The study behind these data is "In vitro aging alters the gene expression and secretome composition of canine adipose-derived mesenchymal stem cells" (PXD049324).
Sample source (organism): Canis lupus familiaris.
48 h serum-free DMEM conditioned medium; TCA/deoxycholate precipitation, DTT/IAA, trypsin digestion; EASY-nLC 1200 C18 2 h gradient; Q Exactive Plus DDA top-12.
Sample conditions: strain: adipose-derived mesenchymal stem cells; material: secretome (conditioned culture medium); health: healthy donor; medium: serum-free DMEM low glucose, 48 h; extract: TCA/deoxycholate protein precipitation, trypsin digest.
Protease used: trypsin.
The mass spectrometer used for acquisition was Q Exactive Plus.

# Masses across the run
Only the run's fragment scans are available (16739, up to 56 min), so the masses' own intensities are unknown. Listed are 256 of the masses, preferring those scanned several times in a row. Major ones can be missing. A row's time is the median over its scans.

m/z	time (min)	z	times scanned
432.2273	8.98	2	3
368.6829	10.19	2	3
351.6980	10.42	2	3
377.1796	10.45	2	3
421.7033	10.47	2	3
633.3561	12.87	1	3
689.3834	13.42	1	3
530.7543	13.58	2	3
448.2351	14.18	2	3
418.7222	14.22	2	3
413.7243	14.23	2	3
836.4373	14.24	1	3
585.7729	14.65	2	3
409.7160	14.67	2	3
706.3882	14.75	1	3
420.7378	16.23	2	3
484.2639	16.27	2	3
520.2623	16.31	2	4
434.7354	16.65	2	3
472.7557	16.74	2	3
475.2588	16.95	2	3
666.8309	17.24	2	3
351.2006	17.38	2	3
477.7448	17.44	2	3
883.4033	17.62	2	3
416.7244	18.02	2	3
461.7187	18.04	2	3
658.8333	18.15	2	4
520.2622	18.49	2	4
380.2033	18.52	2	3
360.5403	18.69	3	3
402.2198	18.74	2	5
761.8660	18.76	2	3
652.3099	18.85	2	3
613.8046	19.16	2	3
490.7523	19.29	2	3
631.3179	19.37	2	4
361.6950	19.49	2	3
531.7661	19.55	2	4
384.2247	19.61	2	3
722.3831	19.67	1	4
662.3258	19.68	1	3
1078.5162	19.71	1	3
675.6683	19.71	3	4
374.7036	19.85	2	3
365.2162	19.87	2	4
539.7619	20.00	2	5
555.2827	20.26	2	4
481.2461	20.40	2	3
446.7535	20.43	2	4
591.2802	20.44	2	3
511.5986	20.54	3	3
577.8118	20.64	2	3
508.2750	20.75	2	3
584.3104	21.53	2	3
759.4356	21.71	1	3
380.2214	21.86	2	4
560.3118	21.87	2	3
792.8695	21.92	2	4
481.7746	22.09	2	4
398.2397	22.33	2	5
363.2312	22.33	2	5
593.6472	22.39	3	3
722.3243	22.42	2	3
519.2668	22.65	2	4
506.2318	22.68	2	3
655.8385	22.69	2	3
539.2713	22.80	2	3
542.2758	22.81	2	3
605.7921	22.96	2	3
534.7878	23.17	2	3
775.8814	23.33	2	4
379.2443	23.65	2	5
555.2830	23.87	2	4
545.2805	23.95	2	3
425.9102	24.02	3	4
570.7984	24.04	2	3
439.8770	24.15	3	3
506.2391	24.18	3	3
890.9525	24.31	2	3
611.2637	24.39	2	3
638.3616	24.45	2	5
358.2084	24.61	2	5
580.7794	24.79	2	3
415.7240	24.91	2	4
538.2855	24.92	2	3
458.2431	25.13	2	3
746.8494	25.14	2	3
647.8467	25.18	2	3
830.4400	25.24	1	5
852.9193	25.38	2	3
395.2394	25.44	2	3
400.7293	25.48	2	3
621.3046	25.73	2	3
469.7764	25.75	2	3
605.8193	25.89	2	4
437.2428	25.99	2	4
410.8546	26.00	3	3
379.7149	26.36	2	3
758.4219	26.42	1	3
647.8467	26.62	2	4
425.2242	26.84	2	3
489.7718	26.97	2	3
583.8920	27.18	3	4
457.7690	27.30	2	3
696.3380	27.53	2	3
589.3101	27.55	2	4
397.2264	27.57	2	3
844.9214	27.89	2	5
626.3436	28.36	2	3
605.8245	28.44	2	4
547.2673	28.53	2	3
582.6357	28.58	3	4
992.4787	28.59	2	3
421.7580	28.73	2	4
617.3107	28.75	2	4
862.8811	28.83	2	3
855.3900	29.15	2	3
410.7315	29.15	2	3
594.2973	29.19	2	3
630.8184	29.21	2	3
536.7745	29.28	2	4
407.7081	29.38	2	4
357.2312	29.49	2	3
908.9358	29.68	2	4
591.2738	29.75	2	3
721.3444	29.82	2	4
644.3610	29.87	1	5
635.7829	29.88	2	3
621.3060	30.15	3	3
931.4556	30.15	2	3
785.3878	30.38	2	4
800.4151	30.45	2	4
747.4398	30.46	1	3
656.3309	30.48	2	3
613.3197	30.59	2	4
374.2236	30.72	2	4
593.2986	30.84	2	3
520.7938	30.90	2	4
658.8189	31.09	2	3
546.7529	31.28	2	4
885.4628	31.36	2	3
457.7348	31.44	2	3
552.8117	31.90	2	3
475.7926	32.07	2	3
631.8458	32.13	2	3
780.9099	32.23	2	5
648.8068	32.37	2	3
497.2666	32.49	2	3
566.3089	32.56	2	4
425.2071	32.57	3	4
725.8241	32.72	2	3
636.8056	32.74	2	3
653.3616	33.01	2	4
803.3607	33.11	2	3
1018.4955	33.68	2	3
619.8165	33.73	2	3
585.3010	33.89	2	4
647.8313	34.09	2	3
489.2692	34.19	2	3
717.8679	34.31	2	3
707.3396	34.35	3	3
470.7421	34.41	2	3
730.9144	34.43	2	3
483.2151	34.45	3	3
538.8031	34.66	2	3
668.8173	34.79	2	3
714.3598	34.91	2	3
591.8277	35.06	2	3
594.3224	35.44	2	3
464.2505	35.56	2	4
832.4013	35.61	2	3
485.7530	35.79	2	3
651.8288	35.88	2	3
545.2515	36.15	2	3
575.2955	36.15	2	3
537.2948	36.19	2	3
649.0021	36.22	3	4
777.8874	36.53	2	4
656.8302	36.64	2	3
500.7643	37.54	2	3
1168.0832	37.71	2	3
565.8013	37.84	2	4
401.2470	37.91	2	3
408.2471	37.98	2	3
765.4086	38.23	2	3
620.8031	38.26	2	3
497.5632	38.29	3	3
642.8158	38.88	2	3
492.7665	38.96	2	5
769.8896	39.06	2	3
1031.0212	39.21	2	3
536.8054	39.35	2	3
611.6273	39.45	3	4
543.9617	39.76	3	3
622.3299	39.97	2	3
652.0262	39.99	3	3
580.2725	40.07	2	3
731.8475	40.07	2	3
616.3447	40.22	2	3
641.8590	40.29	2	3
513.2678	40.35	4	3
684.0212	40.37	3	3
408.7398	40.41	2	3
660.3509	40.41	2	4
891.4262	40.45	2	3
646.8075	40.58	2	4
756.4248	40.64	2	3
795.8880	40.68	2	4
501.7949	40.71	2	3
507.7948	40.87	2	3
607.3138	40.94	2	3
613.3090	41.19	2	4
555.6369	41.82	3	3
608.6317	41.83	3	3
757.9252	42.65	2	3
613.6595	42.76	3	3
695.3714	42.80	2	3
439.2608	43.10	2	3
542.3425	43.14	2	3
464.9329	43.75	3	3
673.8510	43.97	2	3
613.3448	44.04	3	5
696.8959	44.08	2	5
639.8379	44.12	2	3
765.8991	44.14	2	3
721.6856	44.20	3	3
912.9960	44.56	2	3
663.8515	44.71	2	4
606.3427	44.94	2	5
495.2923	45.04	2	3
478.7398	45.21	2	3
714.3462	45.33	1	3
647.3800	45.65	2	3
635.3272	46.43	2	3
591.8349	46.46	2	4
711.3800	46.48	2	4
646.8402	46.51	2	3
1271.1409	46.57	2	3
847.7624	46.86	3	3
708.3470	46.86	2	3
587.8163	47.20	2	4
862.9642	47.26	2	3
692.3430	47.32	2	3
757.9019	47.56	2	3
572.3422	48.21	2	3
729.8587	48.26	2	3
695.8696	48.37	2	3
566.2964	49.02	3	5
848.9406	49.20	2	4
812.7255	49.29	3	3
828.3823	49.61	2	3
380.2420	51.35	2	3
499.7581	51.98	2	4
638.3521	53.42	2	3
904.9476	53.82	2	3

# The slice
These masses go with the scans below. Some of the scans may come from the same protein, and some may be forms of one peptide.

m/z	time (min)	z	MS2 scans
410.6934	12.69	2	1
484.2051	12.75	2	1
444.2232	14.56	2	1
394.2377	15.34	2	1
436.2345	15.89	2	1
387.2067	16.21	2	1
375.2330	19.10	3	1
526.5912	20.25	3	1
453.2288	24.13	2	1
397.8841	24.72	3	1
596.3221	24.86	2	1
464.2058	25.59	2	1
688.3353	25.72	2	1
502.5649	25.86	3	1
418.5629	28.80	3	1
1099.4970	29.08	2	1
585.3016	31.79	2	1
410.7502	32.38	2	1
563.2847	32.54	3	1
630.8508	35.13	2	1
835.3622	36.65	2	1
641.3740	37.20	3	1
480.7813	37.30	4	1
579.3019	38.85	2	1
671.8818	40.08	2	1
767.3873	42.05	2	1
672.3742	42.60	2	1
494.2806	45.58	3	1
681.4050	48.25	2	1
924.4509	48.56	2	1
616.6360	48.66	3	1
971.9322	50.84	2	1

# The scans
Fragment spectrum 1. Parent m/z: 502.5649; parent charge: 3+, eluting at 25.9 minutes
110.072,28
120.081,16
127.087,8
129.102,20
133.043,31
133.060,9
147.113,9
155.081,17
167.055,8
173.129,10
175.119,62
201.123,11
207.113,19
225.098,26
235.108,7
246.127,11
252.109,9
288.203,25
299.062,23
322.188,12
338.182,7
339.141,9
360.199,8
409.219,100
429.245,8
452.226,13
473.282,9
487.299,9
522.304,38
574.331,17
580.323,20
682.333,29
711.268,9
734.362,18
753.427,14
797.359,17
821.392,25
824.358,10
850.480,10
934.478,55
Assignment: ISHNQEDC(+57.02)ISFR, 0.99
Fragment matches: y(1) (175.12), y(2) (322.19), y(3) (409.22), y(4) (522.30), y(5) (682.33), y(6) (797.36), b(2) (201.12), b(3) (338.18), b(4) (452.23), b(7) (824.36), a(2) (173.13), internal-SF-CO (207.11), internal-SH (225.10), internal-SF (235.11), internal-HN (252.11), internal-SHN (339.14), imm. H (110.07), imm. F (120.08), imm. C(cam) (133.04)

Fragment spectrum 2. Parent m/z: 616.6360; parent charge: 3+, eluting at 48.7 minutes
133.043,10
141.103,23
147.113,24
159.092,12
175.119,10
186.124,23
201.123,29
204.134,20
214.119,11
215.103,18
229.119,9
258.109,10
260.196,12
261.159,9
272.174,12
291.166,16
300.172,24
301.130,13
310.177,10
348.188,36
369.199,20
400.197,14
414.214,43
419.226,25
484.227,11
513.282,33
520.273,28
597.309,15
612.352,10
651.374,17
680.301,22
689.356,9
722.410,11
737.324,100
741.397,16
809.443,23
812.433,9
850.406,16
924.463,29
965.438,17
Assignment: IWNVVEAADIGC(+57.02)TAGSGK, 0.99
Fragment matches: y(1) (147.11), y(2) (204.13), y(3) (291.17), y(4) (348.19), y(5) (419.23), y(6) (520.27), y(7) (680.30), y(8) (737.32), y(9) (850.41), y(10) (965.44), b(2) (300.17), b(3) (414.21), b(4) (513.28), b(5) (612.35), b(6) (741.40), b(7) (812.43), y(2)-H2O (186.12), a(2) (272.17), internal-VE-CO (201.12), internal-NV (214.12), internal-VE (229.12), internal-AAD (258.11), internal-WN (301.13), internal-WNV (400.20), imm. C(cam) (133.04), imm. W (159.09)

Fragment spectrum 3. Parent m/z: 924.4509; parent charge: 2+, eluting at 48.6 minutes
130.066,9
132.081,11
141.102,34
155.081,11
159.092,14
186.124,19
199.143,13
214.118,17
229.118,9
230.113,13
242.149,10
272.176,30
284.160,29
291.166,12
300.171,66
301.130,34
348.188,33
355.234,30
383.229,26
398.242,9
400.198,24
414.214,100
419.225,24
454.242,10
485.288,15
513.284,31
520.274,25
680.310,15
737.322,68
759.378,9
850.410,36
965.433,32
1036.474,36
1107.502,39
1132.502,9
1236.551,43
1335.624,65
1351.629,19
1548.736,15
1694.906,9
Same neutral mass as scan 2, at another charge and at about the same time. Recurring here: scan 2's y(3), y(4), y(5), y(6), y(7), y(8), y(9) and y(10).
Assignment: IWNVVEAADIGC(+57.02)TAGSGK, 0.99
Fragment matches: y(3) (291.17), y(4) (348.19), y(5) (419.23), y(6) (520.27), y(7) (680.31), y(8) (737.32), y(9) (850.41), y(10) (965.43), y(11) (1036.47), y(12) (1107.50), y(13) (1236.55), y(14) (1335.62), y(16) (1548.74), b(2) (300.17), b(3) (414.21), b(4) (513.28), y(2)-H2O (186.12), a(2) (272.18), a(4) (485.29), internal-VV (199.14), internal-NV (214.12), internal-VE (229.12), internal-TAG (230.11), internal-WN (301.13), internal-WNV (400.20), imm. W (159.09)

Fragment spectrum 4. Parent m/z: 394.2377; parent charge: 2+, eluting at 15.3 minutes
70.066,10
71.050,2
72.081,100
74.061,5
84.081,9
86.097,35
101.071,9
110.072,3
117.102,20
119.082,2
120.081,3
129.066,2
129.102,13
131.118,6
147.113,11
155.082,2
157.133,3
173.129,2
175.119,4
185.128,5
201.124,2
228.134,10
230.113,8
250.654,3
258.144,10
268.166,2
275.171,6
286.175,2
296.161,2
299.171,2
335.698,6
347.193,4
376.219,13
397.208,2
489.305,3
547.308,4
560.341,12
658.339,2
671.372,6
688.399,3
Assignment: VQALTQK, 0.99
Fragment matches: y(1) (147.11), y(2) (275.17), y(3) (376.22), y(4) (489.31), y(5) (560.34), y(6) (688.40), b(2) (228.13), b(3) (299.17), y(1)-H2O (129.10), y(2)-NH3 (258.14), y(6)-NH3 (671.37), y(6)-H2O 2+ (335.70), internal-AL-CO (157.13), internal-AL (185.13), internal-TQ (230.11), internal-ALT-H2O (268.17), internal-ALT (286.18), imm. V (72.08), imm. T (74.06), imm. K-NH3 (84.08), imm. L/I (86.10), imm. Q (101.07)

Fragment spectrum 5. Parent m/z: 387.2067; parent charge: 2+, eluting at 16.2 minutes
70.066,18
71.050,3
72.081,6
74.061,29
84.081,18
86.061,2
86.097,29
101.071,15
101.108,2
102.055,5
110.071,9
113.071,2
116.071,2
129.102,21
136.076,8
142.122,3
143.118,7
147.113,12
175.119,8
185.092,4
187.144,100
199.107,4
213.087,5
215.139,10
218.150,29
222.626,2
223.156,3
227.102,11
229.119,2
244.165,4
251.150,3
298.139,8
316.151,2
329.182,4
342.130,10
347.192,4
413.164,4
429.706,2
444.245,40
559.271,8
Assignment: TLDPEAK, 0.99
Fragment matches: y(1) (147.11), y(2) (218.15), y(3) (347.19), y(4) (444.25), y(4) 2+ (222.63), y(5) (559.27), b(2) (215.14), y(1)-H2O (129.10), y(3)-H2O (329.18), a(1) (74.06), a(2) (187.14), internal-DP-CO (185.09), internal-PE-CO (199.11), internal-DP (213.09), internal-PE (227.10), internal-LD (229.12), internal-PEA (298.14), internal-DPE (342.13), internal-DPEA (413.16), imm. P (70.07), imm. K-NH3 (84.08), imm. L/I (86.10), imm. K (101.11), imm. E (102.06)

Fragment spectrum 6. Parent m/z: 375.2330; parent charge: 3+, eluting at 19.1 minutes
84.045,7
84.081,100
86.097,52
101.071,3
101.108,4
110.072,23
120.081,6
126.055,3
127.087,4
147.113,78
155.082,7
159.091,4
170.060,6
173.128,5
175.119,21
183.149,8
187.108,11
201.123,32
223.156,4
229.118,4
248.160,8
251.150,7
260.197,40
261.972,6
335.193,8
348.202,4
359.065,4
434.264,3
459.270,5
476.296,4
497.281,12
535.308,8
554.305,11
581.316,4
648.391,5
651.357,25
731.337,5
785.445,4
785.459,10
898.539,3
Assignment: KPLHITVSTK, 0.99
Fragment matches: y(1) (147.11), y(2) (248.16), y(3) (335.19), y(4) (434.26), y(5) (535.31), y(6) (648.39), y(7) (785.45), y(8) (898.54), b(4) (476.30), b(4)-NH3 (459.27), a(1) (101.11), internal-PLH (348.20), imm. K-NH3 (84.08), imm. L/I (86.10), imm. H (110.07)

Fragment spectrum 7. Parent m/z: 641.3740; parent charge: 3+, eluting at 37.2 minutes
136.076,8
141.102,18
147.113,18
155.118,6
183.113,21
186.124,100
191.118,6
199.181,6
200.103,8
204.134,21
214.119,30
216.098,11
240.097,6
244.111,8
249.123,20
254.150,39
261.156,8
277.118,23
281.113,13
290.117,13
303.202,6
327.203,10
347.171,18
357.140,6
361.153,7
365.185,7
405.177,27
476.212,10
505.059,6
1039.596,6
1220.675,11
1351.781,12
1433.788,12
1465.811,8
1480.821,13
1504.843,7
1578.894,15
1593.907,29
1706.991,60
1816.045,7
Assignment: NVLLEGVRPSRPDALVGK isolated at M+2, 0.99
Fragment matches: y(1) (147.11), y(2) (204.13), y(3) (303.20), y(10) (1039.60), y(13) (1351.78), y(14) (1480.82), y(15) (1593.91), y(16) (1706.99), b(2) (214.12), b(3) (327.20), b(13) (1433.79), a(2) (186.12)

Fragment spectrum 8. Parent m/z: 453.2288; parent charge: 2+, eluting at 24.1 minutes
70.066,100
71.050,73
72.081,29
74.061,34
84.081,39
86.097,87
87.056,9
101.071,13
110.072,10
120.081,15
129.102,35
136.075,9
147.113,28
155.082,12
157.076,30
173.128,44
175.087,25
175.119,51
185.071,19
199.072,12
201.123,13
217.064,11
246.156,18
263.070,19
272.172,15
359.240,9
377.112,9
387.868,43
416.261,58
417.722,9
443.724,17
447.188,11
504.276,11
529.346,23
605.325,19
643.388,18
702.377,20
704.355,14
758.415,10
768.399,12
Assignment: M(+15.99)DNLGLAR, 0.99
Fragment matches: y(1) (175.12), y(2) (246.16), y(3) (359.24), y(4) (416.26), y(5) (529.35), y(6) (643.39), y(7) (758.42), b(2) (263.07), b(3) (377.11), b(2)-CH4SO (199.07), imm. L/I (86.10), imm. N (87.06)

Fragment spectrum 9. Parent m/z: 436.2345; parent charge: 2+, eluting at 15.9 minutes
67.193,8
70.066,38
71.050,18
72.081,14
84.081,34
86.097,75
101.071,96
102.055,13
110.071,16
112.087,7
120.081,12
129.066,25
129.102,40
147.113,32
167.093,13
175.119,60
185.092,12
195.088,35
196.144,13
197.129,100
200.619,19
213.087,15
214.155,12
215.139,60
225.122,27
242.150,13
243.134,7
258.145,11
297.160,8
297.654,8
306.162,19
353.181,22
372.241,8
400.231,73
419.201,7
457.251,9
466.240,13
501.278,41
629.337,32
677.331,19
Assignment: ELQTPQR, 0.95
Fragment matches: y(1) (175.12), y(3) (400.23), y(4) (501.28), y(5) (629.34), b(2) (243.13), b(2)-H2O (225.12), b(3)-H2O (353.18), a(1) (102.06), a(2) (215.14), internal-LQ-CO (214.16), internal-LQ (242.15), imm. P (70.07), imm. L/I (86.10), imm. Q (101.07), imm. R-NH3 (112.09)

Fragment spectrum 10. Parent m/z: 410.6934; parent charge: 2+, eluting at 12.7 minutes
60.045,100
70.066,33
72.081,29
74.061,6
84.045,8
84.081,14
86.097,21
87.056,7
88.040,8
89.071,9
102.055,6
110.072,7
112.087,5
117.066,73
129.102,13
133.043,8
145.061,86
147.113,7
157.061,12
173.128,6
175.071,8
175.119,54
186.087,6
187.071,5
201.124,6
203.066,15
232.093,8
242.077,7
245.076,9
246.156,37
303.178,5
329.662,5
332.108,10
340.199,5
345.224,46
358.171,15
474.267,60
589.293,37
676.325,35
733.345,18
Assignment: SGSDEVAR, 0.99
Fragment matches: y(1) (175.12), y(2) (246.16), y(3) (345.22), y(4) (474.27), y(5) (589.29), y(6) (676.33), y(7) (733.35), b(2) (145.06), b(3) (232.09), y(6)-H2O 2+ (329.66), y(7)-H2O 2+ (358.17), a(1) (60.05), a(2) (117.07), internal-SD-CO (175.07), internal-SD (203.07), internal-DE (245.08), internal-SDE (332.11), imm. V (72.08), imm. E-H2O (84.05), imm. D (88.04), imm. E (102.06), imm. R-NH3 (112.09)

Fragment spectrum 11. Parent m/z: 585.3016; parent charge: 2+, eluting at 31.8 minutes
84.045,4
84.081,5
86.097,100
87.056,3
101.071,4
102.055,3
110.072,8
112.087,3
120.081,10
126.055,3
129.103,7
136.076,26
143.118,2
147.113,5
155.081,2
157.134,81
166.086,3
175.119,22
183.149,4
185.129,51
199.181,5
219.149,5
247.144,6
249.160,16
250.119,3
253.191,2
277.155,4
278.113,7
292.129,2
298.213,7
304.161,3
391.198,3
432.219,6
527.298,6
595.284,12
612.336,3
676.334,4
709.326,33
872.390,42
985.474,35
Assignment: AILYNYQER, 0.99
Fragment matches: y(1) (175.12), y(2) (304.16), y(3) (432.22), y(4) (595.28), y(5) (709.33), y(6) (872.39), y(7) (985.47), b(2) (185.13), b(3) (298.21), a(2) (157.13), internal-LY-CO (249.16), internal-YN-CO (250.12), internal-LY (277.16), internal-YN (278.11), internal-YQ (292.13), internal-LYN (391.20), imm. E-H2O (84.05), imm. L/I (86.10), imm. N (87.06), imm. Q (101.07), imm. E (102.06), imm. R-NH3 (112.09), imm. Y (136.08)

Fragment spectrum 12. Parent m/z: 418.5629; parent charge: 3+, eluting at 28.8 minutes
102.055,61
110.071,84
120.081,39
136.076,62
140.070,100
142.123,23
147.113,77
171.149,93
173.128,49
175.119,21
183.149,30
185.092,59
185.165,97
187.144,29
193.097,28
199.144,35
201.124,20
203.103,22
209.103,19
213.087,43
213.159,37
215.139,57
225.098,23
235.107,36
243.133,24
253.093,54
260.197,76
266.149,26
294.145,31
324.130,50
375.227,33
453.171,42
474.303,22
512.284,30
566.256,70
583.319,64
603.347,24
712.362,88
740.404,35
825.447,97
Assignment: ETVVLEAHDLK, 0.99
Fragment matches: y(1) (147.11), y(2) (260.20), y(3) (375.23), y(4) (512.28), y(5) (583.32), y(6) (712.36), y(7) (825.45), b(2)-H2O (213.09), a(1) (102.06), a(2) (203.10), internal-AHD (324.13), internal-EAHD (453.17), imm. H (110.07)

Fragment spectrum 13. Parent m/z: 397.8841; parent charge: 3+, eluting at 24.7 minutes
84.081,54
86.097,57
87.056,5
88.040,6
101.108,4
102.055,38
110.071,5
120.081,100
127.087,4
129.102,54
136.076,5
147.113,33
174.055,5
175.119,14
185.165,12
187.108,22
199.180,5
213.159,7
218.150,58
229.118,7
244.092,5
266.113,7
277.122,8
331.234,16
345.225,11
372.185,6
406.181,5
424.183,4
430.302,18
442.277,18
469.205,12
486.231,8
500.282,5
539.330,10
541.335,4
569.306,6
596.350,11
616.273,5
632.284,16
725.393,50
Assignment: KNENFEVIAK, 0.99
Fragment matches: y(1) (147.11), y(2) (218.15), y(3) (331.23), y(4) (430.30), b(3) (372.19), b(4) (486.23), y(1)-H2O (129.10), y(5)-H2O (541.34), b(4)-NH3 (469.21), b(5)-NH3 (616.27), a(1) (101.11), internal-VI-CO (185.17), internal-VI (213.16), internal-EV (229.12), internal-NE (244.09), imm. K-NH3 (84.08), imm. L/I (86.10), imm. N (87.06), imm. E (102.06), imm. F (120.08)

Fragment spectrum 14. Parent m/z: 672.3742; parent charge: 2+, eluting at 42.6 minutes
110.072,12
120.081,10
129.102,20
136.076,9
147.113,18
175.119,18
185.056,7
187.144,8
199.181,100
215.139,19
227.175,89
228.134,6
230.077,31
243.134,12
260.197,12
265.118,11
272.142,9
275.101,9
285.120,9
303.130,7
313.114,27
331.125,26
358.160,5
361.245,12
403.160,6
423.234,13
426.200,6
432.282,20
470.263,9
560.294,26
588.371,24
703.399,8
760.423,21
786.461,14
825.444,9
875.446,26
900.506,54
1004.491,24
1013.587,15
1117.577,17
Assignment: ILIEDGN(+0.98)GVATLK, 0.99
Fragment matches: y(1) (147.11), y(2) (260.20), y(3) (361.25), y(4) (432.28), y(6) (588.37), y(7) (703.40), y(8) (760.42), y(9) (875.45), y(10) (1004.49), y(11) (1117.58), b(2) (227.18), y(1)-H2O (129.10), a(2) (199.18), internal-TL-CO (187.14), internal-TL (215.14), internal-GVA (228.13), internal-GN(+0.98)G (230.08), internal-IE (243.13), internal-IED (358.16)

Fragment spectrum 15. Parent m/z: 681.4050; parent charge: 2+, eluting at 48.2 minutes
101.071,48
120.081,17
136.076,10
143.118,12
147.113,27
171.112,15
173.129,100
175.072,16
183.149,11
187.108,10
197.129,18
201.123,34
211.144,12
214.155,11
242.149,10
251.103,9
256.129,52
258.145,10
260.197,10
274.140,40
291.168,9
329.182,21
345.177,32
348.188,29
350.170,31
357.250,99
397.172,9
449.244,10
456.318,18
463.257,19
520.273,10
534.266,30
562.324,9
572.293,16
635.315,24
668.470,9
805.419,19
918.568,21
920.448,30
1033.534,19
Assignment: SSVAVSYVIVPLK, 0.99
Fragment matches: y(1) (147.11), y(2) (260.20), y(3) (357.25), y(4) (456.32), y(6) (668.47), y(8) (918.57), b(2) (175.07), b(3) (274.14), b(4) (345.18), b(3)-H2O (256.13), internal-SVA (258.15), internal-VSY (350.17), internal-SYVI (463.26), imm. Y (136.08)
Probably co-isolated: SIQLDGLTWGGSK [z=2] - b(2) (201.12), y(3) (291.17), b(3) (329.18), y(4) (348.19), y(5) (534.27), y(6) (635.32), y(8) (805.42), y(9) (920.45), y(10) (1033.53)

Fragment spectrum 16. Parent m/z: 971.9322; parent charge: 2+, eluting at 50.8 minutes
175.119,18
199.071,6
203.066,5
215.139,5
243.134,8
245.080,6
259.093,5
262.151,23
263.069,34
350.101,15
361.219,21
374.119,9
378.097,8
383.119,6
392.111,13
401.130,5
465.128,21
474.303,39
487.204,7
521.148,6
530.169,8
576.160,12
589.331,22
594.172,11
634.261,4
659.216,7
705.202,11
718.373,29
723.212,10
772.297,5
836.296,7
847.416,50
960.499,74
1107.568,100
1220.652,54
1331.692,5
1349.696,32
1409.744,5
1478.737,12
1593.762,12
Assignment: SDM(+15.99)DEELFLEEDIVSR, 0.99
Fragment matches: y(1) (175.12), y(2) (262.15), y(3) (361.22), y(4) (474.30), y(5) (589.33), y(6) (718.37), y(7) (847.42), y(8) (960.50), y(9) (1107.57), y(10) (1220.65), y(11) (1349.70), y(12) (1478.74), y(13) (1593.76), b(2) (203.07), b(3) (350.10), b(4) (465.13), b(5) (594.17), b(6) (723.21), b(7) (836.30), y(11)-H2O (1331.69), b(4)-CH4SO (401.13), b(5)-CH4SO (530.17), b(5)-H2O (576.16), b(6)-CH4SO (659.22), b(6)-H2O (705.20), b(7)-CH4SO (772.30), internal-EL-CO (215.14), internal-EL (243.13), internal-EE (259.09), internal-DM(+15.99) (263.07), internal-DEE (374.12), internal-DM(+15.99)D (378.10), internal-M(+15.99)DE (392.11), internal-DEEL (487.20)

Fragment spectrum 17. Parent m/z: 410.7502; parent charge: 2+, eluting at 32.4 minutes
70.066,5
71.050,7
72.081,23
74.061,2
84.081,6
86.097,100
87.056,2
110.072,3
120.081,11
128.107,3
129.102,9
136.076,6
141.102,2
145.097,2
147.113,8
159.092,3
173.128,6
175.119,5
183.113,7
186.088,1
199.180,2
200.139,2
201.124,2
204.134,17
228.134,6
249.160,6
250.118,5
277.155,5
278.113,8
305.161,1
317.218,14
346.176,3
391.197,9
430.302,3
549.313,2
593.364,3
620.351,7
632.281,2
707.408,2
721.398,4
Assignment: INYIIGK, 0.99
Fragment matches: y(1) (147.11), y(2) (204.13), y(3) (317.22), y(4) (430.30), y(5) (593.36), y(6) (707.41), b(2) (228.13), b(3) (391.20), y(1)-H2O (129.10), a(2) (200.14), internal-YI-CO (249.16), internal-NY-CO (250.12), internal-YI (277.16), internal-NY (278.11), imm. K-NH3 (84.08), imm. L/I (86.10), imm. N (87.06), imm. Y (136.08)

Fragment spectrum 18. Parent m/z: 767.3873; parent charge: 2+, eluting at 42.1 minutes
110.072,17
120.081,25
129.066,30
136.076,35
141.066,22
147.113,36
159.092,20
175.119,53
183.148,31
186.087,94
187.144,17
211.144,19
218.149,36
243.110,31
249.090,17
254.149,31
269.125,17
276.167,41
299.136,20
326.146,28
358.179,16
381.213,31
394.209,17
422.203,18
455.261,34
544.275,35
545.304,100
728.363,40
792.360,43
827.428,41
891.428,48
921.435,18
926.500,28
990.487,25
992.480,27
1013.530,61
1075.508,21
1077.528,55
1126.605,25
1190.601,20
Assignment: GQGTLSVVTM(+15.99)YYAK, 0.99
Fragment matches: y(1) (147.11), y(2) (218.15), y(3) (381.21), y(6) (792.36), y(7) (891.43), y(9) (1077.53), y(10) (1190.60), b(2) (186.09), b(3) (243.11), b(6) (544.28), b(10) (990.49), y(6)-CH4SO (728.36), y(7)-CH4SO (827.43), y(8)-CH4SO (926.50), y(9)-CH4SO (1013.53), b(4)-H2O (326.15), imm. Y (136.08)

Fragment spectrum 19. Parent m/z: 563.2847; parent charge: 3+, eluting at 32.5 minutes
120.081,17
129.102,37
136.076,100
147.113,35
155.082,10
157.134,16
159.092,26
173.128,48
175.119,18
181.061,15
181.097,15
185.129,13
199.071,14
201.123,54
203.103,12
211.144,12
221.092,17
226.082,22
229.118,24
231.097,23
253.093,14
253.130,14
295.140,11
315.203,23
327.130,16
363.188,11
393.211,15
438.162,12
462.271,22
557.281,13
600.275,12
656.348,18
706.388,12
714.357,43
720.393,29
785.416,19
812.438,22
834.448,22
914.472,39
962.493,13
Assignment: ENTEVTVTVHDFPAK isolated at M+1, 0.90
Fragment matches: y(1) (147.11), y(3) (315.20), y(4) (462.27), y(6) (714.36), y(8) (914.47), y(1)-H2O (129.10), y(2)-NH3 (201.12), b(2)-H2O (226.08), b(3)-H2O (327.13), imm. F (120.08)

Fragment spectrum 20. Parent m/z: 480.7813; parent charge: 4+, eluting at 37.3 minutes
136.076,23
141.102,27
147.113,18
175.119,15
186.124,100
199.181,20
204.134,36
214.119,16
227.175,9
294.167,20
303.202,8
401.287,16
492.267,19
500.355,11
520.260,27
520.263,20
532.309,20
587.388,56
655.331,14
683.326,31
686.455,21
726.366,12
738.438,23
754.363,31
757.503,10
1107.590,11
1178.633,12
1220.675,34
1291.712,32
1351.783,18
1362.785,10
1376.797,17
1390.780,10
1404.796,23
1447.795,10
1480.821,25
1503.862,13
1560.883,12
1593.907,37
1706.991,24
Assignment: NVLLEGVRPSRPDALVGK, 0.90
Fragment matches: y(1) (147.11), y(2) (204.13), y(3) (303.20), y(13) (1351.78), y(14) (1480.82), y(15) (1593.91), y(16) (1706.99), b(2) (214.12), a(2) (186.12)
Probably co-isolated: RHPEYAVSVLLR [z=3] - y(1) (175.12), b(2) (294.17), y(3) (401.29), y(4) (500.36), b(4) (520.26), y(5) (587.39), b(5) (683.33), y(6) (686.46), b(6) (754.36)

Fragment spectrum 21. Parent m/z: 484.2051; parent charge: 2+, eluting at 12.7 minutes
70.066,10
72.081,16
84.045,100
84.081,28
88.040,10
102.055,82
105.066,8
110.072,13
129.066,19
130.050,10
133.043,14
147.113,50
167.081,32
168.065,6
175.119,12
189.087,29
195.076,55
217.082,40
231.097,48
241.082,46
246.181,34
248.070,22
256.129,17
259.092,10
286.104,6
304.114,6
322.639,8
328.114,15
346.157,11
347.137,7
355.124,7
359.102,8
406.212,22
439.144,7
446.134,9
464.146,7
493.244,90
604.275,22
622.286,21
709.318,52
Assignment: EESESC(+57.02)VK, 0.99
Fragment matches: y(1) (147.11), y(2) (246.18), y(3) (406.21), y(4) (493.24), y(5) (622.29), y(6) (709.32), b(2) (259.09), y(5)-H2O (604.28), y(6)-H2O 2+ (346.16), b(2)-H2O (241.08), b(3)-H2O (328.11), a(1) (102.06), a(2) (231.10), internal-ES-CO (189.09), internal-ES (217.08), internal-SC(+57.02) (248.07), internal-SES-H2O (286.10), internal-SES (304.11), internal-SC(+57.02)V (347.14), internal-SESC(+57.02) (464.15), imm. V (72.08), imm. E-H2O (84.05), imm. K-NH3 (84.08), imm. C(cam) (133.04)

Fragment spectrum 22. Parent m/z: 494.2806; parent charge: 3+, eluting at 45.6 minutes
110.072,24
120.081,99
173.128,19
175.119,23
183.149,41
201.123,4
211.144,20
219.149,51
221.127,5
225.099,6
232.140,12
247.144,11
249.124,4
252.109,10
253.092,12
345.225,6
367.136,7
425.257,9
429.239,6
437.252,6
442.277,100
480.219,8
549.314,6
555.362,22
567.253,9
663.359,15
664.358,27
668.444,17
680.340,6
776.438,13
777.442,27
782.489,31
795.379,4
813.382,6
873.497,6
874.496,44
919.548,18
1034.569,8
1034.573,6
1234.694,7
Assignment: VFTVDHNLLPIGR, 0.99
Fragment matches: y(1) (175.12), y(2) (232.14), y(3) (345.23), y(4) (442.28), y(5) (555.36), y(6) (668.44), y(7) (782.49), y(8) (919.55), y(9) (1034.57), y(11) (1234.69), b(2) (247.14), b(7) (813.38), b(7)-H2O (795.38), a(2) (219.15), internal-TV-CO (173.13), internal-TV (201.12), internal-FT-CO (221.13), internal-DH-CO (225.10), internal-FT (249.12), internal-HN (252.11), internal-DH (253.09), internal-DHN (367.14), internal-DHNL (480.22), imm. H (110.07), imm. F (120.08)
Probably co-isolated: IPLNNIFR [z=2] - b(2) (211.14), y(4) (549.31), y(5) (663.36), y(6) (776.44), y(7) (873.50)

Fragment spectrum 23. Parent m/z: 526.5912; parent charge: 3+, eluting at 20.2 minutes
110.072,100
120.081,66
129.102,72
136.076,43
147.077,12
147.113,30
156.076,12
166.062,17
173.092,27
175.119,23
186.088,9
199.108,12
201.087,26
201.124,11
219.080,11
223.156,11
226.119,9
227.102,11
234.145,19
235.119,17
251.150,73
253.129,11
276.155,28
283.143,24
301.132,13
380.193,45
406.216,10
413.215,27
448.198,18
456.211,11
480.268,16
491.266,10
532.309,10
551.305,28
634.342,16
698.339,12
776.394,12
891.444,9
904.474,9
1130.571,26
Assignment: FYHPEKEDGQLSK, 0.90
Fragment matches: y(1) (147.11), y(2) (234.15), y(5) (532.31), y(8) (904.47), y(10) (1130.57), b(3) (448.20), y(1)-H2O (129.10), a(2) (283.14), imm. H (110.07), imm. F (120.08), imm. Y (136.08)

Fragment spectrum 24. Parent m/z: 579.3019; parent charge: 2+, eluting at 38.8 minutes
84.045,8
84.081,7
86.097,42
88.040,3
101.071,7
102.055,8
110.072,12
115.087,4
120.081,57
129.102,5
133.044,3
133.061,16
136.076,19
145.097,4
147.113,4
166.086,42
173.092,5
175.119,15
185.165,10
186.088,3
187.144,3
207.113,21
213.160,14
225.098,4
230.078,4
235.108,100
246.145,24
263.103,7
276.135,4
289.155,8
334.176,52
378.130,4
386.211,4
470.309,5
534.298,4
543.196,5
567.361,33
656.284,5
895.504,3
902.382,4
Assignment: DFDNVPPVVR, 0.99
Fragment matches: y(1) (175.12), y(4) (470.31), y(5) (567.36), y(8) (895.50), b(2) (263.10), b(3) (378.13), a(1) (88.04), a(2) (235.11), imm. F (120.08)

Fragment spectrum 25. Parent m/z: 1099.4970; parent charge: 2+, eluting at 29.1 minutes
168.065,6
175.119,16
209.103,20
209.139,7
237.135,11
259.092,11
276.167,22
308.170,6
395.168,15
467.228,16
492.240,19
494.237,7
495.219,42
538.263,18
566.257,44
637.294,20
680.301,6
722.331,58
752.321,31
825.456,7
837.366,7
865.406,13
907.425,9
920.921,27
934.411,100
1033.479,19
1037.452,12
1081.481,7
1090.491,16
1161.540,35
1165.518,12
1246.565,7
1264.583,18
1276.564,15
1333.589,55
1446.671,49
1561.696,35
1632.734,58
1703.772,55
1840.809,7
Assignment: EEVHAADLGDQVPDTESETR, 0.99
Fragment matches: y(1) (175.12), y(2) (276.17), y(4) (492.24), y(6) (722.33), y(7) (837.37), y(8) (934.41), y(9) (1033.48), y(10) (1161.54), y(11) (1276.56), y(12) (1333.59), y(13) (1446.67), y(14) (1561.70), y(15) (1632.73), y(16) (1703.77), y(17) 2+ (920.92), b(2) (259.09), b(4) (495.22), b(5) (566.26), b(6) (637.29), b(7) (752.32), b(8) (865.41), b(10) (1037.45), b(11) (1165.52), b(12) (1264.58), b(12)-H2O (1246.57), a(4) (467.23), a(5) (538.26), precursor-H2O 2+ (1090.49), internal-HA (209.10), internal-VH-CO (209.14), internal-VH (237.14), internal-VHA (308.17), internal-HAAD (395.17)

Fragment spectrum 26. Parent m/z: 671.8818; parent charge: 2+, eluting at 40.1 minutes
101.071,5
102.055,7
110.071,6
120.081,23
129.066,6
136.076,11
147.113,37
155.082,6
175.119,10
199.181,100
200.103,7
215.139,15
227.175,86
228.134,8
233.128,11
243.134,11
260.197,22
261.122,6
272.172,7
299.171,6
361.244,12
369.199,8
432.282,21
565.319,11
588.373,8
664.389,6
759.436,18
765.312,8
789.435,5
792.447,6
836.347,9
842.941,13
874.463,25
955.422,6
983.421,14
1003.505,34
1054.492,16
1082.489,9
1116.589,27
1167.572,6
Against scan 14, the neutral mass is about 0.98 Da lighter. Shared peaks include that scan's b(2), y(1), y(2), y(3), y(4) and y(6). Shifted by that mass: that scan's y(8) to 759.44, y(9) to 874.46, y(10) to 1003.51, y(11) to 1116.59.
Assignment: ILIEDGNGVATLK, 0.99
Fragment matches: y(1) (147.11), y(2) (260.20), y(3) (361.24), y(4) (432.28), y(6) (588.37), y(8) (759.44), y(9) (874.46), y(10) (1003.51), y(11) (1116.59), b(2) (227.18), a(2) (199.18), internal-TL (215.14), internal-GVA (228.13), internal-IE (243.13), imm. E (102.06)

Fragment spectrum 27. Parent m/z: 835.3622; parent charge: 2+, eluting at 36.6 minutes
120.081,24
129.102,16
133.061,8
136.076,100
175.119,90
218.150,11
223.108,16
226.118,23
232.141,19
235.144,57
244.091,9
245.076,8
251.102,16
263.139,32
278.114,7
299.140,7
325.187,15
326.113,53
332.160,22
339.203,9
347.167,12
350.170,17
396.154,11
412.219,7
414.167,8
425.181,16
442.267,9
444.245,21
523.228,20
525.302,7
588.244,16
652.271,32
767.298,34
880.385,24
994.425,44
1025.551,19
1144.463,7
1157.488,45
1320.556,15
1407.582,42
Assignment: VYSYYNLDESC(+57.02)TR, 0.99
Fragment matches: y(1) (175.12), y(4) (523.23), y(5) (652.27), y(6) (767.30), y(7) (880.39), y(8) (994.43), y(9) (1157.49), y(10) (1320.56), y(11) (1407.58), b(2) (263.14), b(3) (350.17), b(3)-H2O (332.16), a(2) (235.14), internal-YS-CO (223.11), internal-DE (245.08), internal-YS (251.10), internal-YN (278.11), internal-YSY-H2O (396.15), internal-YSY (414.17), imm. Y (136.08)

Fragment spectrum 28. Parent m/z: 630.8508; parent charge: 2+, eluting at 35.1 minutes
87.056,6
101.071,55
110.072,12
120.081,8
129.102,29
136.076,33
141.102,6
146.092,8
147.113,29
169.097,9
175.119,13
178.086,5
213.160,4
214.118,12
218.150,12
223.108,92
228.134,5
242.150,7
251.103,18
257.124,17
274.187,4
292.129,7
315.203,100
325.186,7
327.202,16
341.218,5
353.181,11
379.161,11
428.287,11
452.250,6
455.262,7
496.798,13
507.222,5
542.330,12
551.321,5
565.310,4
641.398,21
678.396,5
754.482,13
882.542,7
Assignment: SYQQIVNIPAK, 0.99
Fragment matches: y(1) (147.11), y(2) (218.15), y(3) (315.20), y(4) (428.29), y(5) (542.33), y(6) (641.40), y(7) (754.48), y(8) (882.54), b(2) (251.10), b(3) (379.16), b(4) (507.22), y(1)-H2O (129.10), a(2) (223.11), internal-PA-CO (141.10), internal-PA (169.10), internal-IV (213.16), internal-VN (214.12), internal-NI (228.13), internal-QI (242.15), internal-QQ (257.12), internal-YQ (292.13), internal-NIP (325.19), internal-IVN (327.20), internal-QIV (341.22), internal-QIVN (455.26), imm. N (87.06), imm. Q (101.07), imm. Y (136.08)

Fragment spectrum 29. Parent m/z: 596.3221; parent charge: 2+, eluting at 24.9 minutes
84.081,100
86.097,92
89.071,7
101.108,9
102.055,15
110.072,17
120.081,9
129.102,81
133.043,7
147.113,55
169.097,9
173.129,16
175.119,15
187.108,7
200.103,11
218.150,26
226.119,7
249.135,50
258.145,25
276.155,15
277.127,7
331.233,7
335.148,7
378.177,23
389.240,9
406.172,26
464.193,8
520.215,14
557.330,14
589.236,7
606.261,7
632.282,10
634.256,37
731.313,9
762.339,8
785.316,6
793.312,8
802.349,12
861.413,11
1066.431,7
The same neutral mass as scan 13, at another charge and at about the same time. Recurring here: that scan's y(1), y(2) and y(3).
Assignment: KNENFEVIAK, 0.90
Fragment matches: y(1) (147.11), y(2) (218.15), y(3) (331.23), b(6) (762.34), b(7) (861.41), y(1)-H2O (129.10), b(2)-NH3 (226.12), a(1) (101.11), imm. K-NH3 (84.08), imm. L/I (86.10), imm. E (102.06), imm. F (120.08)

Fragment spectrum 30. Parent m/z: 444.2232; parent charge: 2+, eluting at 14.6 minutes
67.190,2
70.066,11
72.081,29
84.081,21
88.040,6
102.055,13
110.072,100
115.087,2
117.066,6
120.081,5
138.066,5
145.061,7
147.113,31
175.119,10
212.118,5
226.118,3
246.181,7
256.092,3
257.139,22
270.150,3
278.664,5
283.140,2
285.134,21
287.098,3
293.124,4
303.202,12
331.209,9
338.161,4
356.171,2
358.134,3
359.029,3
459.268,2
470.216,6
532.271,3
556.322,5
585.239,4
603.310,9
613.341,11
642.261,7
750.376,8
Assignment: HFANDGVK, 0.99
Fragment matches: y(1) (147.11), y(2) (246.18), y(3) (303.20), y(5) (532.27), y(6) (603.31), y(7) (750.38), b(2) (285.13), b(3) (356.17), b(4) (470.22), b(5) (585.24), b(5) 2+ (293.12), b(6) (642.26), b(3)-H2O (338.16), a(2) (257.14), internal-NDG (287.10), internal-ANDG (358.13), imm. V (72.08), imm. K-NH3 (84.08), imm. D (88.04), imm. H (110.07), imm. F (120.08)
Probably co-isolated: GSEGPQGVR [z=2] - b(2) (145.06), y(1) (175.12), y(3) (331.21), y(4) (459.27), y(5) (556.32), y(6) (613.34)

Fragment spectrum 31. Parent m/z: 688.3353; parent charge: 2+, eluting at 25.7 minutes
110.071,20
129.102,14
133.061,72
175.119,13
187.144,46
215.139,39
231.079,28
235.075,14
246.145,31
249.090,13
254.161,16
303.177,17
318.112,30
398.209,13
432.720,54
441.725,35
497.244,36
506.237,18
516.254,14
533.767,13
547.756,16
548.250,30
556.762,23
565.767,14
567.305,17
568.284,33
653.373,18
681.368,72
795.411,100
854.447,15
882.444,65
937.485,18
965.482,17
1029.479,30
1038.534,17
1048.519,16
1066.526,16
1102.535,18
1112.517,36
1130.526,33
Assignment: RPQDALNSM(+15.99)TLN, 0.99
Fragment matches: y(1) (133.06), y(2) (246.15), b(2) (254.16), b(4) (497.24), b(5) (568.28), b(6) (681.37), b(7) (795.41), b(7) 2+ (398.21), b(8) (882.44), b(8) 2+ (441.73), b(9) (1029.48), b(10) (1130.53), b(10) 2+ (565.77), b(8)-H2O 2+ (432.72), b(9)-CH4SO (965.48), b(9)-H2O 2+ (506.24), b(10)-CH4SO (1066.53), b(10)-H2O (1112.52), b(10)-H2O 2+ (556.76), a(6) (653.37), a(8) (854.45), a(10) (1102.54), internal-TL-CO (187.14), internal-TL (215.14), internal-M(+15.99)T-H2O (231.08), internal-SM(+15.99) (235.08), internal-M(+15.99)T (249.09)

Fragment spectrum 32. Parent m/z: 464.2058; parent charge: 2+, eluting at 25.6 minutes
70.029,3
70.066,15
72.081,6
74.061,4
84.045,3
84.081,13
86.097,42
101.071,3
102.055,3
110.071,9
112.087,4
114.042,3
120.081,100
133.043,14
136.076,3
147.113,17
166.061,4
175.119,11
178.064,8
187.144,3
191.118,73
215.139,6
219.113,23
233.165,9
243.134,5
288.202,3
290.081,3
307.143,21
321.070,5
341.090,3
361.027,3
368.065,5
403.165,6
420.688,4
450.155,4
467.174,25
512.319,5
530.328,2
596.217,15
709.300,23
Assignment: AFLEC(+57.02)C(+57.02)K, 0.99
Fragment matches: y(1) (147.11), y(2) (307.14), y(3) (467.17), y(4) (596.22), y(5) (709.30), b(2) (219.11), a(2) (191.12), internal-LE-CO (215.14), internal-LE (243.13), internal-EC(+57.02) (290.08), internal-C(+57.02)C(+57.02) (321.07), internal-LEC(+57.02) (403.17), imm. E-H2O (84.05), imm. K-NH3 (84.08), imm. L/I (86.10), imm. E (102.06), imm. F (120.08), imm. C(cam) (133.04)

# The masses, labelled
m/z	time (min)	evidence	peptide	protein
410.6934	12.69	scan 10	SGSDEVAR	Complement C3 (A0A8C0NYP3)
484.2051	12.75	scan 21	EESESC(+57.02)VK	Complement C3 (A0A8C0NYP3)
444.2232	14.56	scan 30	HFANDGVK	Complement C3 (A0A8C0NYP3)
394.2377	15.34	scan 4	VQALTQK	Complement C3 (A0A8C0NYP3)
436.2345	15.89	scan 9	ELQTPQR	Complement C3 (A0A8C0NYP3)
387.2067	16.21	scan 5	TLDPEAK	Complement C3 (A0A8C0NYP3)
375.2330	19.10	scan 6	KPLHITVSTK	Complement C3 (A0A8C0NYP3)
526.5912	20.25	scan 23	FYHPEKEDGQLSK	Complement C3 (A0A8C0NYP3)
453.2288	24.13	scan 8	M(+15.99)DNLGLAR	Complement C3 (A0A8C0NYP3)
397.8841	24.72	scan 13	KNENFEVIAK	Complement C3 (A0A8C0NYP3)
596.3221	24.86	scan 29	KNENFEVIAK	Complement C3 (A0A8C0NYP3)
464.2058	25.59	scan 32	AFLEC(+57.02)C(+57.02)K	Complement C3 (A0A8C0NYP3)
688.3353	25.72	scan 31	RPQDALNSM(+15.99)TLN	Complement C3 (A0A8C0NYP3)
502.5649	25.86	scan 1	ISHNQEDC(+57.02)ISFR	Complement C3 (A0A8C0NYP3)
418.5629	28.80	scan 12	ETVVLEAHDLK	Complement C3 (A0A8C0NYP3)
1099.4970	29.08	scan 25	EEVHAADLGDQVPDTESETR	Complement C3 (A0A8C0NYP3)
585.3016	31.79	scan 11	AILYNYQER	Complement C3 (A0A8C0NYP3)
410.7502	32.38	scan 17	INYIIGK	Complement C3 (A0A8C0NYP3)
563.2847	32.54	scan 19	ENTEVTVTVHDFPAK isolated at M+1	Complement C3 (A0A8C0NYP3)
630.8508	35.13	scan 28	SYQQIVNIPAK	Complement C3 (A0A8C0NYP3)
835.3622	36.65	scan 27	VYSYYNLDESC(+57.02)TR	Complement C3 (A0A8C0NYP3)
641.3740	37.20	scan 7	NVLLEGVRPSRPDALVGK isolated at M+2	Complement C3 (A0A8C0NYP3)
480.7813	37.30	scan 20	NVLLEGVRPSRPDALVGK	Complement C3 (A0A8C0NYP3)
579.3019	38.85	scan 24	DFDNVPPVVR	Complement C3 (A0A8C0NYP3)
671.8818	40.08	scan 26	ILIEDGNGVATLK	Complement C3 (A0A8C0NYP3)
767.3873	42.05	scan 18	GQGTLSVVTM(+15.99)YYAK	Complement C3 (A0A8C0NYP3)
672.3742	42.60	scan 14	ILIEDGN(+0.98)GVATLK	Complement C3 (A0A8C0NYP3)
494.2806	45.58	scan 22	VFTVDHNLLPIGR	Complement C3 (A0A8C0NYP3)
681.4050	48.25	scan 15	SSVAVSYVIVPLK	Complement C3 (A0A8C0NYP3)
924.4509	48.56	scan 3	IWNVVEAADIGC(+57.02)TAGSGK	Complement C3 (A0A8C0NYP3)
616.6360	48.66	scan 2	IWNVVEAADIGC(+57.02)TAGSGK	Complement C3 (A0A8C0NYP3)
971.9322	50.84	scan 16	SDM(+15.99)DEELFLEEDIVSR	Complement C3 (A0A8C0NYP3)

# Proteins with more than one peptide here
- Scans 1, 2, 3, 4, 5, 6, 7, 8, 9, 10, 11, 12, 13, 14, 15, 16, 17, 18, 19, 20, 21, 22, 23, 24, 25, 26, 27, 28, 29, 30, 31 and 32: 28 peptides of Complement C3 (C3, A0A8C0NYP3). These scans cover residues 90-115, 198-210, 340-352, 354-371, 445-451, 466-475, 664-681, 699-705, 765-779, 791-814, 899-907, 931-954, 969-976, 996-1002, 1010-1029, 1295-1304, 1376-1385, 1388-1401, 1426-1437, 1501-1512, 1529-1554, 1621-1628 and 1668-1674 of its 1713 residues.